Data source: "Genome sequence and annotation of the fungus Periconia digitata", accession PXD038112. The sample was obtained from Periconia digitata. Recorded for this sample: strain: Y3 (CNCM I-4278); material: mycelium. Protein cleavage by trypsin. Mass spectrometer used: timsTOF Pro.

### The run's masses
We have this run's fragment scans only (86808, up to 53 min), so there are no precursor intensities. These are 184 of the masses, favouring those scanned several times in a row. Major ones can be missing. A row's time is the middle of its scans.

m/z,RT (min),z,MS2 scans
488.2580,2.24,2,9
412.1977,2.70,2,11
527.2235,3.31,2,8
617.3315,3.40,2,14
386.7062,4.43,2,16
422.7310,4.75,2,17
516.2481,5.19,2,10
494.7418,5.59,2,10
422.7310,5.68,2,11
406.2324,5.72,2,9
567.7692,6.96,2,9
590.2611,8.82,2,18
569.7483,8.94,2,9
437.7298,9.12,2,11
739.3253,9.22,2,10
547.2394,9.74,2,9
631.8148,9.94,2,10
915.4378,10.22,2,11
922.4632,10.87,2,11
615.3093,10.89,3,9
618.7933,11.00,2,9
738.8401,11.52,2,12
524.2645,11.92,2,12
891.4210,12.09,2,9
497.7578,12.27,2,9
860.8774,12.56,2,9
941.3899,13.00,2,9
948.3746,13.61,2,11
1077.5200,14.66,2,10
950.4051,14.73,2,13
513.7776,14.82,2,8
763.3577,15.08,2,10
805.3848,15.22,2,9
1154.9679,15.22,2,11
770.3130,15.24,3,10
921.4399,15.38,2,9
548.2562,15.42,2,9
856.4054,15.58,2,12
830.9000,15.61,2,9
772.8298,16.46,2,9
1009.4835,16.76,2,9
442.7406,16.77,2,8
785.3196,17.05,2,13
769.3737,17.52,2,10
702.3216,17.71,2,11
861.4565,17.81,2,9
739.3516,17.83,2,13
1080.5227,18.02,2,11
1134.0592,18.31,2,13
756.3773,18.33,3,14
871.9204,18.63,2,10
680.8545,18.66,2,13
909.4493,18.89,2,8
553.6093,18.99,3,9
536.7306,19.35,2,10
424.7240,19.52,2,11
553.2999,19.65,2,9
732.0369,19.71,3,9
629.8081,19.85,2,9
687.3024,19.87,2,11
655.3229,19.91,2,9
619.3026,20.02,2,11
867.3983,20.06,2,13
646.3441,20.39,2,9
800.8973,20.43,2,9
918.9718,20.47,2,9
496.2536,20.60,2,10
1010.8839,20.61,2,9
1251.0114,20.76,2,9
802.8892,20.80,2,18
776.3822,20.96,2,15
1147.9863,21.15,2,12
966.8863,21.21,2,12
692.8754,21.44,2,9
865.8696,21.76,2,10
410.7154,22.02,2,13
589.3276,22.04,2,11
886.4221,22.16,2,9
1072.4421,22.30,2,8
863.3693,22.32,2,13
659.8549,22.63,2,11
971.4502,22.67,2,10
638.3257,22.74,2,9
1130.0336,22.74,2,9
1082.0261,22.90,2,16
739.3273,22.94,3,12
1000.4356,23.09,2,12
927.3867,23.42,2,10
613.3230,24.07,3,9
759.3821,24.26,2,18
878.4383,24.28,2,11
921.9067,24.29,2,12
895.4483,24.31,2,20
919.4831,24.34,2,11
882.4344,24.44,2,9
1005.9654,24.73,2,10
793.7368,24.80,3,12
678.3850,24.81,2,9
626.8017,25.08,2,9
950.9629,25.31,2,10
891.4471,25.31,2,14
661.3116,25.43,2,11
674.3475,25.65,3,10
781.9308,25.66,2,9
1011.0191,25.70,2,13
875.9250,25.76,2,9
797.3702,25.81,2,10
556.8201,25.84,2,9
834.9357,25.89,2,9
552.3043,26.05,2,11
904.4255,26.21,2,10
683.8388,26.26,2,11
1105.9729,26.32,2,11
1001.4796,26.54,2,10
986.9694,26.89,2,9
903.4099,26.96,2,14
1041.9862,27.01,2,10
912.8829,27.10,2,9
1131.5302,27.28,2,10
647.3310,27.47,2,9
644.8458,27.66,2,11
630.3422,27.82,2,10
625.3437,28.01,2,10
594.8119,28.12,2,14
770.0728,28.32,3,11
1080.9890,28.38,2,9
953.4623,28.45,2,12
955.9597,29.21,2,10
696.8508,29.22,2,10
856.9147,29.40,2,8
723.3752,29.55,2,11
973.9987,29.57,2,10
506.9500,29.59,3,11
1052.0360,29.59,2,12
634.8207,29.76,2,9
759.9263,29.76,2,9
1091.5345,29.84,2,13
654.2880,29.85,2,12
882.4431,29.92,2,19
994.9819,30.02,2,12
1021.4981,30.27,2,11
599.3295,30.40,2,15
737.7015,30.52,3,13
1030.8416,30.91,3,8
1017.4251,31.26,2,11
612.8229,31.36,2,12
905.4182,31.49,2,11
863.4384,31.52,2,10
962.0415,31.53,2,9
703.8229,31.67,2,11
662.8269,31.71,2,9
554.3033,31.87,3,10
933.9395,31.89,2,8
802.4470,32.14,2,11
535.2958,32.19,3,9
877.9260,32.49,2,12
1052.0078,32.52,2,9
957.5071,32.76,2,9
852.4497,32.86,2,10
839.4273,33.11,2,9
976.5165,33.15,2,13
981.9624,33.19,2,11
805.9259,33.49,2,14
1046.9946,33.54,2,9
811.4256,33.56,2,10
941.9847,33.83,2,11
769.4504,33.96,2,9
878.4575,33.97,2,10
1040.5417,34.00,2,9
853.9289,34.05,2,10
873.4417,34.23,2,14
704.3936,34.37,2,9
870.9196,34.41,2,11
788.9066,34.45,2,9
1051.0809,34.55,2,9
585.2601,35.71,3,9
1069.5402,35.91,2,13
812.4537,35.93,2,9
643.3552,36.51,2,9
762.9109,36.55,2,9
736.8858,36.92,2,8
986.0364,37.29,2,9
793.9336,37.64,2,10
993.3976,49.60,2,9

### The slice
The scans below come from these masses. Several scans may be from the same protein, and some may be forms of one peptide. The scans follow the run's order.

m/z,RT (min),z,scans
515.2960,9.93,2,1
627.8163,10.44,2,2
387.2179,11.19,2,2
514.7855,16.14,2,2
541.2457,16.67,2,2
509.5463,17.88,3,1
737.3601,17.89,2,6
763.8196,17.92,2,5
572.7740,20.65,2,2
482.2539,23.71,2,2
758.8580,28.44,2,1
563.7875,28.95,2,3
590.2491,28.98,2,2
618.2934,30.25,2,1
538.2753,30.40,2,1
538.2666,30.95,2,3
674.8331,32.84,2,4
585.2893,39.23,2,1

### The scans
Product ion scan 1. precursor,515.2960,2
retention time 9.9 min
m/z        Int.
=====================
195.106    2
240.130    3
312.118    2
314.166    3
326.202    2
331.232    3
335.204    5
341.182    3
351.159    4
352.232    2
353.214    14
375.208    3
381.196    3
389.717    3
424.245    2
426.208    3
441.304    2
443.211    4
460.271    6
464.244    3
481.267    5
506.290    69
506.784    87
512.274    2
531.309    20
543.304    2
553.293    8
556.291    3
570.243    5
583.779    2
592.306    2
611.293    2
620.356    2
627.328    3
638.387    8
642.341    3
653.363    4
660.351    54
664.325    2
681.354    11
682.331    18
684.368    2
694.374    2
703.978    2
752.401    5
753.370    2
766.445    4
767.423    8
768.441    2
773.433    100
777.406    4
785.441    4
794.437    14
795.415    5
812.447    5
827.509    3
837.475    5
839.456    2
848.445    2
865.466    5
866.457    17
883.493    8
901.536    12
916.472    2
What it could be:
1. QKIEAELAK (confidence 0.99)
Peak assignments:
m/z 240.130: b2-NH3
m/z 314.166: internal IEA
m/z 331.232: y3
m/z 341.182: b6-H2O 2+
m/z 352.232: b3-H2O
m/z 353.214: b3-NH3
m/z 443.211: internal IEAE
m/z 460.271: y4
m/z 481.267: b4-H2O
m/z 506.290: precursor-H2O 2+
m/z 506.784: precursor-NH3 2+
m/z 531.309: y5
m/z 553.293: b5-NH3
m/z 642.341: y6-H2O
m/z 660.351: y6
m/z 681.354: b6-H2O
m/z 682.331: b6-NH3
m/z 773.433: y7
m/z 794.437: b7-H2O
m/z 795.415: b7-NH3
m/z 812.447: b7
m/z 865.466: b8-H2O
m/z 866.457: b8-NH3
m/z 883.493: b8
m/z 901.536: y8

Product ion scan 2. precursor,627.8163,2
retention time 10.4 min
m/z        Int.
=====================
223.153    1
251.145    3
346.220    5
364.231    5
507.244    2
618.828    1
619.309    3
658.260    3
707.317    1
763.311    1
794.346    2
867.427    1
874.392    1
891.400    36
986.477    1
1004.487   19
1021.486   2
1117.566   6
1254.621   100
What it could be:
1. HLIPSAESGESK (confidence 0.99)
Peak assignments:
m/z 223.153: a2
m/z 251.145: b2
m/z 346.220: b3-H2O
m/z 364.231: b3
m/z 507.244: y5
m/z 619.309: precursor-NH3 2+
m/z 707.317: y7
m/z 794.346: y8
m/z 891.400: y9
m/z 986.477: y10-H2O
m/z 1004.487: y10
m/z 1021.486: b10
m/z 1117.566: y11
m/z 1254.621: precursor

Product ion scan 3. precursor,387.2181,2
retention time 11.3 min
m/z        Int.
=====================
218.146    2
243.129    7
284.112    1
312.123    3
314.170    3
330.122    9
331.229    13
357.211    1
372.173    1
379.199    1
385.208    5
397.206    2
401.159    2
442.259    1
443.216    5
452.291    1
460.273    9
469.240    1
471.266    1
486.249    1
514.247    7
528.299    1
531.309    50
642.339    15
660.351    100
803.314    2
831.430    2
Relative to scan 1, this peptide measures about 256.16 Da lighter. Recurring here: that scan's y3, y4, y5 and y6.
What it could be:
1. IEAELAK (confidence 0.99)
Peak assignments:
m/z 218.146: y2
m/z 243.129: b2
m/z 314.170: b3
m/z 331.229: y3
m/z 385.208: internal AELA
m/z 442.259: y4-H2O
m/z 443.216: b4
m/z 460.273: y4
m/z 531.309: y5
m/z 642.339: y6-H2O
m/z 660.351: y6

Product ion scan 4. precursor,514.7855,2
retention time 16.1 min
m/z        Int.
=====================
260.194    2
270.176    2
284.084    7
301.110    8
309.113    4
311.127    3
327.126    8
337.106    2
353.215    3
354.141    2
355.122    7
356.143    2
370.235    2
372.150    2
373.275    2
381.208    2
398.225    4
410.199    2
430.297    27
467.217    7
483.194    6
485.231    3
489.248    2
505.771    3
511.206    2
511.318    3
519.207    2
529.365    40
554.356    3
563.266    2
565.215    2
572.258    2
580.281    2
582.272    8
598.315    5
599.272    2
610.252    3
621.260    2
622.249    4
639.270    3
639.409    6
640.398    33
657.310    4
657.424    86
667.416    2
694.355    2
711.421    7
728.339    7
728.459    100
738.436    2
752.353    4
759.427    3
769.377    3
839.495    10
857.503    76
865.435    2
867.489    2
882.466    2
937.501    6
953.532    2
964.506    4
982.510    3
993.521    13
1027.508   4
What it could be:
1. GNEAQVGLIK (confidence 0.99)
Peak assignments:
m/z 260.194: y2
m/z 270.176: internal VGL
m/z 284.084: b3-NH3
m/z 301.110: b3
m/z 354.141: b4-H2O
m/z 355.122: b4-NH3
m/z 372.150: b4
m/z 373.275: y3
m/z 430.297: y4
m/z 529.365: y5
m/z 599.272: b6
m/z 639.270: b7-NH3
m/z 640.398: y6-NH3
m/z 657.424: y6
m/z 728.459: y7
m/z 752.353: b8-NH3
m/z 769.377: b8
m/z 839.495: y8-H2O
m/z 857.503: y8
m/z 865.435: b9-NH3
m/z 882.466: b9
m/z 953.532: y9-H2O

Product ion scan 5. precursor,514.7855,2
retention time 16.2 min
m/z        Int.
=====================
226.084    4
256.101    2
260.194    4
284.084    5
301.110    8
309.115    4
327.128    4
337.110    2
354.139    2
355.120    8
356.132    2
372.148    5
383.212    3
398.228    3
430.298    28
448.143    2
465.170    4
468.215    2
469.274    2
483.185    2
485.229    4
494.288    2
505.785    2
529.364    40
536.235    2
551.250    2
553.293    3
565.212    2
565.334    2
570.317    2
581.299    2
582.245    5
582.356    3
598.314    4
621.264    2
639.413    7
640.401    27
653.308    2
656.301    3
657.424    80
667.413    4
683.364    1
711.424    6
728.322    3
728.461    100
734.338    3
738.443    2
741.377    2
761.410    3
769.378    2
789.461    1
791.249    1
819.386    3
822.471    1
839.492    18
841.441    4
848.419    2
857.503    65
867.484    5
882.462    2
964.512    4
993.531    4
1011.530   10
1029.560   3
The same precursor as scan 4 and at about the same time. Recurring here: scan 4's b8, b9, y2, y4, y5, y6, y7 and y8.
What it could be:
1. GNEAQVGLIK (confidence 0.99)
Peak assignments:
m/z 260.194: y2
m/z 284.084: b3-NH3
m/z 301.110: b3
m/z 354.139: b4-H2O
m/z 355.120: b4-NH3
m/z 372.148: b4
m/z 430.298: y4
m/z 483.185: b5-NH3
m/z 505.785: precursor-H2O 2+
m/z 529.364: y5
m/z 582.245: b6-NH3
m/z 640.401: y6-NH3
m/z 656.301: b7
m/z 657.424: y6
m/z 728.461: y7
m/z 769.378: b8
m/z 839.492: y8-H2O
m/z 857.503: y8
m/z 882.462: b9

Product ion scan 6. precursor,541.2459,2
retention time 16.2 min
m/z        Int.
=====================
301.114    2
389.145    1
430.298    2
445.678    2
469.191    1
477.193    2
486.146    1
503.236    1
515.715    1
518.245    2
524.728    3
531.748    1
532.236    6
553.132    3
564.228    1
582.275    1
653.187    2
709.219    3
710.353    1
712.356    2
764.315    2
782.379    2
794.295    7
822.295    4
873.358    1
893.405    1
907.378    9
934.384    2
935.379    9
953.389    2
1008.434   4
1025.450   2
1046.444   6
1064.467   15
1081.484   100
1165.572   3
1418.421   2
What it could be: unassigned

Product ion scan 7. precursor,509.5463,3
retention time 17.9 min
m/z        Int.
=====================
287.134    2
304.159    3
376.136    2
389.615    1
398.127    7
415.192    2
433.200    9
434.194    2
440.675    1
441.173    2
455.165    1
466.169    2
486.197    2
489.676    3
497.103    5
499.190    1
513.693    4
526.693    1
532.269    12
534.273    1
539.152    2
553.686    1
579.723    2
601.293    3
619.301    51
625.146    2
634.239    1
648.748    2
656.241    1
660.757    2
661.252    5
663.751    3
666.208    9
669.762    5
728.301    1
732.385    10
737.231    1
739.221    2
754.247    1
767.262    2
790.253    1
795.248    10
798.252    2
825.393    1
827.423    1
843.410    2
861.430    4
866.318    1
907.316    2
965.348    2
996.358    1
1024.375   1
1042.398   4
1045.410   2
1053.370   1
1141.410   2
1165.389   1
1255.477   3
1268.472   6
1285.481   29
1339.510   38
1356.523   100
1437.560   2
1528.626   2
What it could be:
1. AVAGADQELSVEER, carrying an iron(III) ion in place of three protons (+52.911 Da) at an undetermined site (confidence 0.90)
Peak assignments:
m/z 287.134: y2-NH3
m/z 304.159: y2
m/z 415.192: y3-H2O
m/z 433.200: y3
m/z 532.269: y4
m/z 601.293: y5-H2O
m/z 619.301: y5
m/z 634.239: y11-H2O 2+
m/z 666.208: b7
m/z 669.762: y12-H2O 2+
m/z 728.301: y13 2+
m/z 732.385: y6
m/z 795.248: b8
m/z 843.410: y7-H2O
m/z 861.430: y7
m/z 1268.472: y11-NH3
m/z 1285.481: y11
m/z 1339.510: y12-NH3
m/z 1356.523: y12
m/z 1437.560: y13-H2O

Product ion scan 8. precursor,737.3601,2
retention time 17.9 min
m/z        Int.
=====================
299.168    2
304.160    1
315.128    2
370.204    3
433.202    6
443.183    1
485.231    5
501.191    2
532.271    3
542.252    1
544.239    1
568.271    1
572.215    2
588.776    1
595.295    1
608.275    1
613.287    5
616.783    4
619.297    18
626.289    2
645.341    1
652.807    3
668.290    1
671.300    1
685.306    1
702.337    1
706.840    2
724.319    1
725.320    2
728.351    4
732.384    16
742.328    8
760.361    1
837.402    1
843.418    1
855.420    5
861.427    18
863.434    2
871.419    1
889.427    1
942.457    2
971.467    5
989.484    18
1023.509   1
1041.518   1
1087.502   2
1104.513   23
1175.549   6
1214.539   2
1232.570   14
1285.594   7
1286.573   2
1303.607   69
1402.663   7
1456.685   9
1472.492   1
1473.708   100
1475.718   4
Against scan 7, this peptide measures about 52.91 Da lighter. Shared peaks include scan 7's y2, y3, y4, y5, y6 and y7. Moved by the same mass: that scan's b7 to 613.287, b8 to 742.328, y11 to 1232.570, y12 to 1303.607.
What it could be:
1. AVAGADQELSVEER (confidence 0.99)
Peak assignments:
m/z 299.168: b4
m/z 304.160: y2
m/z 315.128: internal ADQ
m/z 370.204: b5
m/z 433.202: y3
m/z 485.231: b6
m/z 532.271: y4
m/z 544.239: y9-NH3 2+
m/z 608.275: y11-NH3 2+
m/z 613.287: b7
m/z 616.783: y11 2+
m/z 619.297: y5
m/z 724.319: b8-H2O
m/z 728.351: precursor-H2O 2+
m/z 732.384: y6
m/z 742.328: b8
m/z 837.402: b9-H2O
m/z 843.418: y7-H2O
m/z 855.420: b9
m/z 861.427: y7
m/z 942.457: b10
m/z 971.467: y8-H2O
m/z 989.484: y8
m/z 1023.509: b11-H2O
m/z 1041.518: b11
m/z 1104.513: y9
m/z 1175.549: y10
m/z 1232.570: y11
m/z 1285.594: y12-H2O
m/z 1286.573: y12-NH3
m/z 1303.607: y12
m/z 1402.663: y13
m/z 1473.708: precursor

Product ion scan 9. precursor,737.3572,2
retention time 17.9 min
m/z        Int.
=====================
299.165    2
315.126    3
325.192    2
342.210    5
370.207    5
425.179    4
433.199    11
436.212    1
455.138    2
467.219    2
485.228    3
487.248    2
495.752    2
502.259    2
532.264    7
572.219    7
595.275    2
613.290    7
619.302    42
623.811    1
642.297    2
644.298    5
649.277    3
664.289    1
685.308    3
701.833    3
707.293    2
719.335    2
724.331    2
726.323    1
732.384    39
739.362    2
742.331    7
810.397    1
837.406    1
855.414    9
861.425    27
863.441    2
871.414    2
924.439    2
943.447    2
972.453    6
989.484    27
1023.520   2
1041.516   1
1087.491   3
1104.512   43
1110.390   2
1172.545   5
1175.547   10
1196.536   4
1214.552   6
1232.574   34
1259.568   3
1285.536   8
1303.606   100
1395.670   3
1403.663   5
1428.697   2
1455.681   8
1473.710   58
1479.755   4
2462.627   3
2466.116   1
The same precursor as scan 8 and at about the same time. The peaks in common include scan 8's y5, y6, y7, y8, y9, y10, y11 and y12.
What it could be:
1. AVAGADQELSVEER (confidence 0.99)
Peak assignments:
m/z 315.126: internal ADQ
m/z 342.210: a5
m/z 370.207: b5
m/z 433.199: y3
m/z 467.219: b6-H2O
m/z 485.228: b6
m/z 532.264: y4
m/z 595.275: b7-H2O
m/z 613.290: b7
m/z 619.302: y5
m/z 701.833: y13 2+
m/z 732.384: y6
m/z 742.331: b8
m/z 837.406: b9-H2O
m/z 855.414: b9
m/z 861.425: y7
m/z 924.439: b10-H2O
m/z 972.453: y8-NH3
m/z 989.484: y8
m/z 1041.516: b11
m/z 1087.491: y9-NH3
m/z 1104.512: y9
m/z 1175.547: y10
m/z 1214.552: y11-H2O
m/z 1232.574: y11
m/z 1303.606: y12
m/z 1473.710: precursor

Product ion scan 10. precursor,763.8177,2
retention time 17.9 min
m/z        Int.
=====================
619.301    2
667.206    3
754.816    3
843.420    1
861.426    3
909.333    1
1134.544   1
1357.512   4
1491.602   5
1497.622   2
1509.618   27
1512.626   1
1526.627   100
What it could be:
1. AVAGADQELSVEER + an iron(III) ion in place of three protons (+52.911 Da) (site open) (confidence 0.40)
2. something unlisted (confidence 0.60)
Peak assignments:
m/z 619.301: y5
m/z 754.816: precursor-H2O 2+
m/z 843.420: y7-H2O
m/z 861.426: y7
m/z 1526.627: precursor

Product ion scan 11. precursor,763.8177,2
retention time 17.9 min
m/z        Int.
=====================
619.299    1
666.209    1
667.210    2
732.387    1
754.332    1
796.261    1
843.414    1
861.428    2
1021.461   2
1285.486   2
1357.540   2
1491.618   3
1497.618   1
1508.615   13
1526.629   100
What it could be:
1. AVAGADQELSVEER + an iron(III) ion in place of three protons (+52.911 Da) (site open) (confidence 0.40)
2. something unlisted (confidence 0.60)
Peak assignments:
m/z 619.299: y5
m/z 666.209: b7
m/z 732.387: y6
m/z 843.414: y7-H2O
m/z 861.428: y7
m/z 1285.486: y11
m/z 1526.629: precursor

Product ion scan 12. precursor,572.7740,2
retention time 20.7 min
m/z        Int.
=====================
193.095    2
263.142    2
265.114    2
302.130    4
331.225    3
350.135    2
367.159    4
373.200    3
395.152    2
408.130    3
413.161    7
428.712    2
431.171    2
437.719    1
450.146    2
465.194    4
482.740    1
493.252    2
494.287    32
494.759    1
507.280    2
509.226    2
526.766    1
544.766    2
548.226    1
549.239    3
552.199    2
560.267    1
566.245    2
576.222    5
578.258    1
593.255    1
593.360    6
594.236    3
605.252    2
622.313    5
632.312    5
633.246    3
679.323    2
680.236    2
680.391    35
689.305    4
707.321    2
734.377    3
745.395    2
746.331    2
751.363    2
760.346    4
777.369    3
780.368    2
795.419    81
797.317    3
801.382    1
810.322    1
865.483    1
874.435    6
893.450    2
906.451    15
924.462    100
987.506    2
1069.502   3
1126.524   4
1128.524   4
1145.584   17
What it could be:
1. GYEDSVYLAK (confidence 0.90)
Peak assignments:
m/z 193.095: a2
m/z 302.130: internal DSV
m/z 350.135: b3
m/z 431.171: internal EDSV
m/z 465.194: internal DSVY
m/z 494.287: y4
m/z 552.199: b5
m/z 593.360: y5
m/z 633.246: b6-H2O
m/z 680.391: y6
m/z 795.419: y7
m/z 906.451: y8-H2O
m/z 924.462: y8
m/z 1069.502: y9-H2O

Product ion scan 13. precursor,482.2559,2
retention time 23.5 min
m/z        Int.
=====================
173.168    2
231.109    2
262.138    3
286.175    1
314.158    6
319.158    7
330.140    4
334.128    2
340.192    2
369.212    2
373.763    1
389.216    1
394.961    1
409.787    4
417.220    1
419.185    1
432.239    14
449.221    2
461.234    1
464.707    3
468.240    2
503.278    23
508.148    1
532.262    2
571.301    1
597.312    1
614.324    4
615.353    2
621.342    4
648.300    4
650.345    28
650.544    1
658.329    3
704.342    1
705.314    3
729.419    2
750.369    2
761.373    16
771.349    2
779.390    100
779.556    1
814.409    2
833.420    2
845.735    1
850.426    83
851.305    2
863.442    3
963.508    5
What it could be:
1. LAEFAIGDK (confidence 0.99)
Peak assignments:
m/z 262.138: y2
m/z 286.175: a3
m/z 319.158: y3
m/z 389.216: internal FAIG
m/z 432.239: y4
m/z 461.234: b4
m/z 503.278: y5
m/z 650.345: y6
m/z 761.373: y7-H2O
m/z 779.390: y7
m/z 850.426: y8
m/z 963.508: precursor

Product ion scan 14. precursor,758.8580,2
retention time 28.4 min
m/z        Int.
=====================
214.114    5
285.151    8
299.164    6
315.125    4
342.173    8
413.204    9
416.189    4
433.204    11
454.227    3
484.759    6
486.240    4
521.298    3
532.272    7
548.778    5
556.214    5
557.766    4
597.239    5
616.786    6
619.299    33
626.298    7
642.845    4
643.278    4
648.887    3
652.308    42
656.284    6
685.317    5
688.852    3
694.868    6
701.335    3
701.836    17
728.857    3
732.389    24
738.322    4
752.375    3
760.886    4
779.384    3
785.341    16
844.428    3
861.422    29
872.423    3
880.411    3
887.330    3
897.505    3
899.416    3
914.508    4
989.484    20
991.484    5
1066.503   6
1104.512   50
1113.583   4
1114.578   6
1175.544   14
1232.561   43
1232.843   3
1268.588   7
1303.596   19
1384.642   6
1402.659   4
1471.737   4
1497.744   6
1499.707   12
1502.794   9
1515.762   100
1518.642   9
Compared with scan 8, this peptide measures about 43.00 Da heavier. Recurring here: scan 8's y7, y8, y9, y10, y11, y11 2+, y12 and y13. Shifted by that mass: scan 8's b4 to 342.173, b5 to 413.204, b7 to 656.284, b8 to 785.341.
What it could be:
1. [+43.0058]-AVAGADQELSVEER (confidence 0.85)
2. something unlisted (confidence 0.15)
Peak assignments:
m/z 214.114: b2
m/z 285.151: b3
m/z 315.125: internal ADQ
m/z 342.173: b4
m/z 413.204: b5
m/z 433.204: y3
m/z 486.240: y8-H2O 2+
m/z 532.272: y4
m/z 616.786: y11 2+
m/z 619.299: y5
m/z 652.308: y12 2+
m/z 656.284: b7
m/z 701.836: y13 2+
m/z 732.389: y6
m/z 785.341: b8
m/z 861.422: y7
m/z 880.411: b9-H2O
m/z 989.484: y8
m/z 1066.503: b11-H2O
m/z 1104.512: y9
m/z 1175.544: y10
m/z 1232.561: y11
m/z 1303.596: y12
m/z 1384.642: y13-H2O
m/z 1402.659: y13

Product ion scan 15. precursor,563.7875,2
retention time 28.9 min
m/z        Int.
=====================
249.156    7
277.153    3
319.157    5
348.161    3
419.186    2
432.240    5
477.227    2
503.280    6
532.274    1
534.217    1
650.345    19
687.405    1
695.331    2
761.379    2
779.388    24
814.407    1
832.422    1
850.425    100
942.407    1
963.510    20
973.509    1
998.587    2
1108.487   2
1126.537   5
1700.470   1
Relative to scan 13, this peptide measures about 163.06 Da heavier. Recurring here: scan 13's y3, y4, y5, y6, y7 and y8.
What it could be:
1. YLAEFAIGDK (confidence 0.99)
Peak assignments:
m/z 249.156: a2
m/z 277.153: b2
m/z 319.157: y3
m/z 419.186: internal AEFA
m/z 432.240: y4
m/z 477.227: b4
m/z 503.280: y5
m/z 650.345: y6
m/z 695.331: b6
m/z 761.379: y7-H2O
m/z 779.388: y7
m/z 832.422: y8-H2O
m/z 850.425: y8
m/z 963.510: y9

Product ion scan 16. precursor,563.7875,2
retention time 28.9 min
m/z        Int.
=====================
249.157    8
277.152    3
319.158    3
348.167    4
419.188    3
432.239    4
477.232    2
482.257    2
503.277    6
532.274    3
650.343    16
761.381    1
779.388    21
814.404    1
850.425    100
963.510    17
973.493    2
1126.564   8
Same precursor as scan 15 and at about the same time. Recurring here: that scan's b4, y3, y4, y5, y6, y7, y8 and y9.
What it could be:
1. YLAEFAIGDK (confidence 0.99)
Peak assignments:
m/z 249.157: a2
m/z 277.152: b2
m/z 319.158: y3
m/z 419.188: internal AEFA
m/z 432.239: y4
m/z 477.232: b4
m/z 482.257: y9 2+
m/z 503.277: y5
m/z 650.343: y6
m/z 761.381: y7-H2O
m/z 779.388: y7
m/z 850.425: y8
m/z 963.510: y9
m/z 1126.564: precursor

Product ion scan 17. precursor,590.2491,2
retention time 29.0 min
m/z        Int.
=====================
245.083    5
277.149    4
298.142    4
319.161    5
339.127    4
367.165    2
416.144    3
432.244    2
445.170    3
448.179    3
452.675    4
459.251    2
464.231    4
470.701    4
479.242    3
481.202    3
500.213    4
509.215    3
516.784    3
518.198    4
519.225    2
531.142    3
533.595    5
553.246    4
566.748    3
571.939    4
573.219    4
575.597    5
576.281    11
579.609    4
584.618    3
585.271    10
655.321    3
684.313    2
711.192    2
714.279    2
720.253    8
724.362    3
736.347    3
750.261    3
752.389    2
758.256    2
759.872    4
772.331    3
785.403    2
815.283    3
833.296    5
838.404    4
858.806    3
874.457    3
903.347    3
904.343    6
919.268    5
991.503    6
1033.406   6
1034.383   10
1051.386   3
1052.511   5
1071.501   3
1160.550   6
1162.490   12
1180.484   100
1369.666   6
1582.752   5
What it could be:
1. YLAEFAIGDK plus an iron(III) ion in place of three protons (+52.911 Da), site not determined (confidence 0.40)
2. something unlisted (confidence 0.60)
Peak assignments:
m/z 319.161: y3
m/z 432.244: y4
m/z 500.213: y9-NH3 2+
m/z 815.283: y7-NH3
m/z 903.347: y8

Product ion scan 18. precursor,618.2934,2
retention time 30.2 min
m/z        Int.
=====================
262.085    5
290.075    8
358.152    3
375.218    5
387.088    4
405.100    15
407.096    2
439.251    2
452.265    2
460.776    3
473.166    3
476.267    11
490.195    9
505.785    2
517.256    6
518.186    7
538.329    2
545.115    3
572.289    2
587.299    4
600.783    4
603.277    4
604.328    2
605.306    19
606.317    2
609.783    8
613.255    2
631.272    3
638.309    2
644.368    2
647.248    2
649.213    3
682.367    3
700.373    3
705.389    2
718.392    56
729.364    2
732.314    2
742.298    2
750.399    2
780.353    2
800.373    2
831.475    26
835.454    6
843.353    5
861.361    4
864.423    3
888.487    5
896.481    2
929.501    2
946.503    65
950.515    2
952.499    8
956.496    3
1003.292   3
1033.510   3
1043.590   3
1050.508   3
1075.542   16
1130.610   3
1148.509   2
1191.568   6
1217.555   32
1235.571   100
What it could be:
1. C[+57.0215]EDILETLDK (confidence 0.99)
Peak assignments:
m/z 262.085: a2
m/z 290.075: b2
m/z 375.218: y3
m/z 387.088: b3-H2O
m/z 405.100: b3
m/z 476.267: y4
m/z 490.195: a4
m/z 518.186: b4
m/z 587.299: y5-H2O
m/z 603.277: a5
m/z 605.306: y5
m/z 609.783: precursor-NH3 2+
m/z 613.255: b5-H2O
m/z 631.272: b5
m/z 700.373: y6-H2O
m/z 718.392: y6
m/z 742.298: b6-H2O
m/z 831.475: y7
m/z 843.353: b7-H2O
m/z 861.361: b7
m/z 946.503: y8
m/z 1075.542: y9
m/z 1235.571: precursor

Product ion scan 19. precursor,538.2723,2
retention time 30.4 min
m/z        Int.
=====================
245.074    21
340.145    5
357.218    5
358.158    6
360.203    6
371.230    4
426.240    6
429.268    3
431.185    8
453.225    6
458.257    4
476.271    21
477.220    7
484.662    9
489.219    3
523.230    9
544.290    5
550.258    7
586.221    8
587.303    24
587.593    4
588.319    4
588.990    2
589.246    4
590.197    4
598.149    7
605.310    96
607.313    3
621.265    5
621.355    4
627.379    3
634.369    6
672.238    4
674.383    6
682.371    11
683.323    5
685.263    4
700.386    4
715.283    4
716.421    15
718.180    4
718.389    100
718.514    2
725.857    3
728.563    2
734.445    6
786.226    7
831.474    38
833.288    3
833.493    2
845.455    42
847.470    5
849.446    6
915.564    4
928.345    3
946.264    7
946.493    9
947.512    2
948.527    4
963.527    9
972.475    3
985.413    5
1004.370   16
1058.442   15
Compared with scan 18, the neutral mass is about 160.04 Da lighter. The peaks in common include scan 18's y4, y5, y6, y7 and y8.
What it could be:
1. EDILETLDK (confidence 0.99)
Peak assignments:
m/z 245.074: b2
m/z 340.145: b3-H2O
m/z 358.158: b3
m/z 453.225: b4-H2O
m/z 458.257: y4-H2O
m/z 476.271: y4
m/z 587.303: y5-H2O
m/z 605.310: y5
m/z 683.323: b6-H2O
m/z 700.386: y6-H2O
m/z 718.389: y6
m/z 831.474: y7
m/z 946.493: y8

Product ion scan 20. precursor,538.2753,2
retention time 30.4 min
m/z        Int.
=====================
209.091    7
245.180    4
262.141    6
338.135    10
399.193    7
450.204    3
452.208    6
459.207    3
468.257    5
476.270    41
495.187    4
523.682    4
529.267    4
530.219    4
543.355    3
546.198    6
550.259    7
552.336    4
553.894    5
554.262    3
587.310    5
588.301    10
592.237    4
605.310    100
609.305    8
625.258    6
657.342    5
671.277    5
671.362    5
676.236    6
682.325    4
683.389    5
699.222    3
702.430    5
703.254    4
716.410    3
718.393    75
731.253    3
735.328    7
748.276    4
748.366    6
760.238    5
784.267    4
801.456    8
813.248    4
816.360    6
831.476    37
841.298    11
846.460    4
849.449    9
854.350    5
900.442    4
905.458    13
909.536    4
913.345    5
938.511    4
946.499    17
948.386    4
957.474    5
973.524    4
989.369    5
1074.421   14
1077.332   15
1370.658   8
Same precursor as scan 19 and at about the same time. Recurring here: scan 19's y4, y5, y6, y7 and y8.
What it could be:
1. EDILETLDK (confidence 0.99)
Peak assignments:
m/z 262.141: y2
m/z 459.207: internal ETLD
m/z 476.270: y4
m/z 529.267: precursor-H2O 2+
m/z 605.310: y5
m/z 718.393: y6
m/z 831.476: y7
m/z 946.499: y8

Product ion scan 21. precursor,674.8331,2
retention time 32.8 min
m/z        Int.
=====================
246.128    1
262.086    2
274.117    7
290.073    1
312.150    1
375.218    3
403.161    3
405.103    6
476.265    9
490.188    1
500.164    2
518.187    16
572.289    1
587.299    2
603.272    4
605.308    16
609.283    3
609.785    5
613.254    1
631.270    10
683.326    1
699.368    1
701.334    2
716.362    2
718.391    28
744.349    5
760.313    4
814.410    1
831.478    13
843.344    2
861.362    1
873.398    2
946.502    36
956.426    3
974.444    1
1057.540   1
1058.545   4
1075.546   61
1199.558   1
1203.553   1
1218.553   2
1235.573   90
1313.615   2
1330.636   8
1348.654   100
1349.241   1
Compared with scan 18, the neutral mass is about 113.08 Da heavier. Recurring here: that scan's y3, y4, y5, y6, y7, y8 and y9. Shifted by that mass: scan 18's b2 to 403.161 (b3 here), b3 to 518.187 (b4 here), b4 to 631.270 (b5 here), b5 to 744.349 (b6 here), b7 to 974.444 (b8 here).
What it could be:
1. IC[+57.0215]EDILETLDK (confidence 0.99)
Peak assignments:
m/z 246.128: a2
m/z 274.117: b2
m/z 375.218: y3
m/z 403.161: b3
m/z 405.103: internal C[+57.0215]ED
m/z 476.265: y4
m/z 518.187: b4
m/z 587.299: y5-H2O
m/z 603.272: a5
m/z 605.308: y5
m/z 609.283: y10-H2O 2+
m/z 609.785: y10-NH3 2+
m/z 613.254: b5-H2O
m/z 631.270: b5
m/z 716.362: a6
m/z 718.391: y6
m/z 744.349: b6
m/z 831.478: y7
m/z 873.398: b7
m/z 946.502: y8
m/z 956.426: b8-H2O
m/z 974.444: b8
m/z 1057.540: y9-H2O
m/z 1075.546: y9
m/z 1218.553: y10-NH3
m/z 1235.573: y10
m/z 1348.654: precursor

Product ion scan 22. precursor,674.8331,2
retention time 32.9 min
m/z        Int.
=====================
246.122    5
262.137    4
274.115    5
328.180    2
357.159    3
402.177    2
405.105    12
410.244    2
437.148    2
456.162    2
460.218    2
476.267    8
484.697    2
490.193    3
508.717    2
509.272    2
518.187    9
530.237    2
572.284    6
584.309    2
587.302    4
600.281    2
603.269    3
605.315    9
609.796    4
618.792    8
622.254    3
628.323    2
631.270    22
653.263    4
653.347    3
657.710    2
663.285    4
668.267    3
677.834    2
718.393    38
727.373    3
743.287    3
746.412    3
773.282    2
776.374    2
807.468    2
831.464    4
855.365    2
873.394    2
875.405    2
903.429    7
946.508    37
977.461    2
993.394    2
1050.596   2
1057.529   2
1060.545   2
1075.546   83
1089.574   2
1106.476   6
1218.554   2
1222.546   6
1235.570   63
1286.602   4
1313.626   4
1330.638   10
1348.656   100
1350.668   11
The same precursor as scan 21 and at about the same time. Shared peaks include that scan's b5, b7, y4, y5, y6, y8, y9 and y10.
What it could be:
1. IC[+57.0215]EDILETLDK (confidence 0.99)
Peak assignments:
m/z 246.122: a2
m/z 262.137: y2
m/z 405.105: internal C[+57.0215]ED
m/z 476.267: y4
m/z 490.193: a4
m/z 518.187: b4
m/z 587.302: y5-H2O
m/z 605.315: y5
m/z 631.270: b5
m/z 718.393: y6
m/z 873.394: b7
m/z 946.508: y8
m/z 1057.529: y9-H2O
m/z 1075.546: y9
m/z 1218.554: y10-NH3
m/z 1235.570: y10
m/z 1348.656: precursor

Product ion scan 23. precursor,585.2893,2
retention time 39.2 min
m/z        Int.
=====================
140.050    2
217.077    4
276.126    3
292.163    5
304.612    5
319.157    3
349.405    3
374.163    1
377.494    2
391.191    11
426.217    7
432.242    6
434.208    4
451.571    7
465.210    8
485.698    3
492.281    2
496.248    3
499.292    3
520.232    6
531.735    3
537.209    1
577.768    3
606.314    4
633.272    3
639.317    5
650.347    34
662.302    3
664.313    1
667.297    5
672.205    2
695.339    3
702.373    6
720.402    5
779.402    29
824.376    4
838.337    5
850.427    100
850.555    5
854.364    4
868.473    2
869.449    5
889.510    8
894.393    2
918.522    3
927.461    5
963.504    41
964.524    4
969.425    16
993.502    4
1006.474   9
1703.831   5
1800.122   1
Against scan 15, the neutral mass is about 43.00 Da heavier. The peaks in common include that scan's y3, y4, y6, y7, y8 and y9. Shifted by that mass: that scan's b4 to 520.232.
What it could be:
1. [+43.0058]-YLAEFAIGDK (confidence 0.90)
Peak assignments:
m/z 292.163: a2
m/z 319.157: y3
m/z 391.191: b3
m/z 432.242: y4
m/z 520.232: b4
m/z 650.347: y6
m/z 667.297: b5
m/z 779.402: y7
m/z 850.427: y8
m/z 963.504: y9

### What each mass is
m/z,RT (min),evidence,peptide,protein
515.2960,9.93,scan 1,QKIEAELAK,14-3-3 domain-containing protein (A0A9W4UN16)
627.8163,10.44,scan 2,HLIPSAESGESK,14-3-3 domain-containing protein (A0A9W4UN16)
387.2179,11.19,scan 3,IEAELAK,14-3-3 domain-containing protein (A0A9W4UN16)
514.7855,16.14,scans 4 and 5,GNEAQVGLIK,14-3-3 domain-containing protein (A0A9W4UN16)
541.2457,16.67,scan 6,unknown,-
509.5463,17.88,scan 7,AVAGADQELSVEER with an iron(III) ion in place of three protons (+52.911 Da) (unlocalised),14-3-3 domain-containing protein (A0A9W4UN16)
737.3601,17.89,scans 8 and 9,AVAGADQELSVEER,14-3-3 domain-containing protein (A0A9W4UN16)
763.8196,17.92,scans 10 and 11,AVAGADQELSVEER + an iron(III) ion in place of three protons (+52.911 Da) (site open) (only a guess),"14-3-3 domain-containing protein (A0A9W4UN16), if the peptide is right"
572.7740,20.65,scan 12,GYEDSVYLAK,14-3-3 domain-containing protein (A0A9W4UN16)
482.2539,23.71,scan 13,LAEFAIGDK,14-3-3 domain-containing protein (A0A9W4UN16)
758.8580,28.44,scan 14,[+43.0058]-AVAGADQELSVEER,14-3-3 domain-containing protein (A0A9W4UN16)
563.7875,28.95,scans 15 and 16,YLAEFAIGDK,14-3-3 domain-containing protein (A0A9W4UN16)
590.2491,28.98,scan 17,YLAEFAIGDK + an iron(III) ion in place of three protons (+52.911 Da) (site open) (only a guess),"14-3-3 domain-containing protein (A0A9W4UN16), if the peptide is right"
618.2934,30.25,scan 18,C[+57.0215]EDILETLDK,14-3-3 domain-containing protein (A0A9W4UN16)
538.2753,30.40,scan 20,EDILETLDK,14-3-3 domain-containing protein (A0A9W4UN16)
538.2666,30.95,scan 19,EDILETLDK,14-3-3 domain-containing protein (A0A9W4UN16)
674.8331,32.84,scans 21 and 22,IC[+57.0215]EDILETLDK,14-3-3 domain-containing protein (A0A9W4UN16)
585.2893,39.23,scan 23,[+43.0058]-YLAEFAIGDK,14-3-3 domain-containing protein (A0A9W4UN16)

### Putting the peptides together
- Scans 1, 2, 3, 4, 5, 7, 8, 9, 12, 13, 14, 15, 16, 18, 19, 20, 21, 22 and 23: 11 peptides of 14-3-3 domain-containing protein (PDIGIT_LOCUS12876, A0A9W4UN16). These scans cover residues 2-11, 28-41, 73-82, 86-117 and 130-139 of its 268 residues. Scans 10, 11 and 17 may belong here too.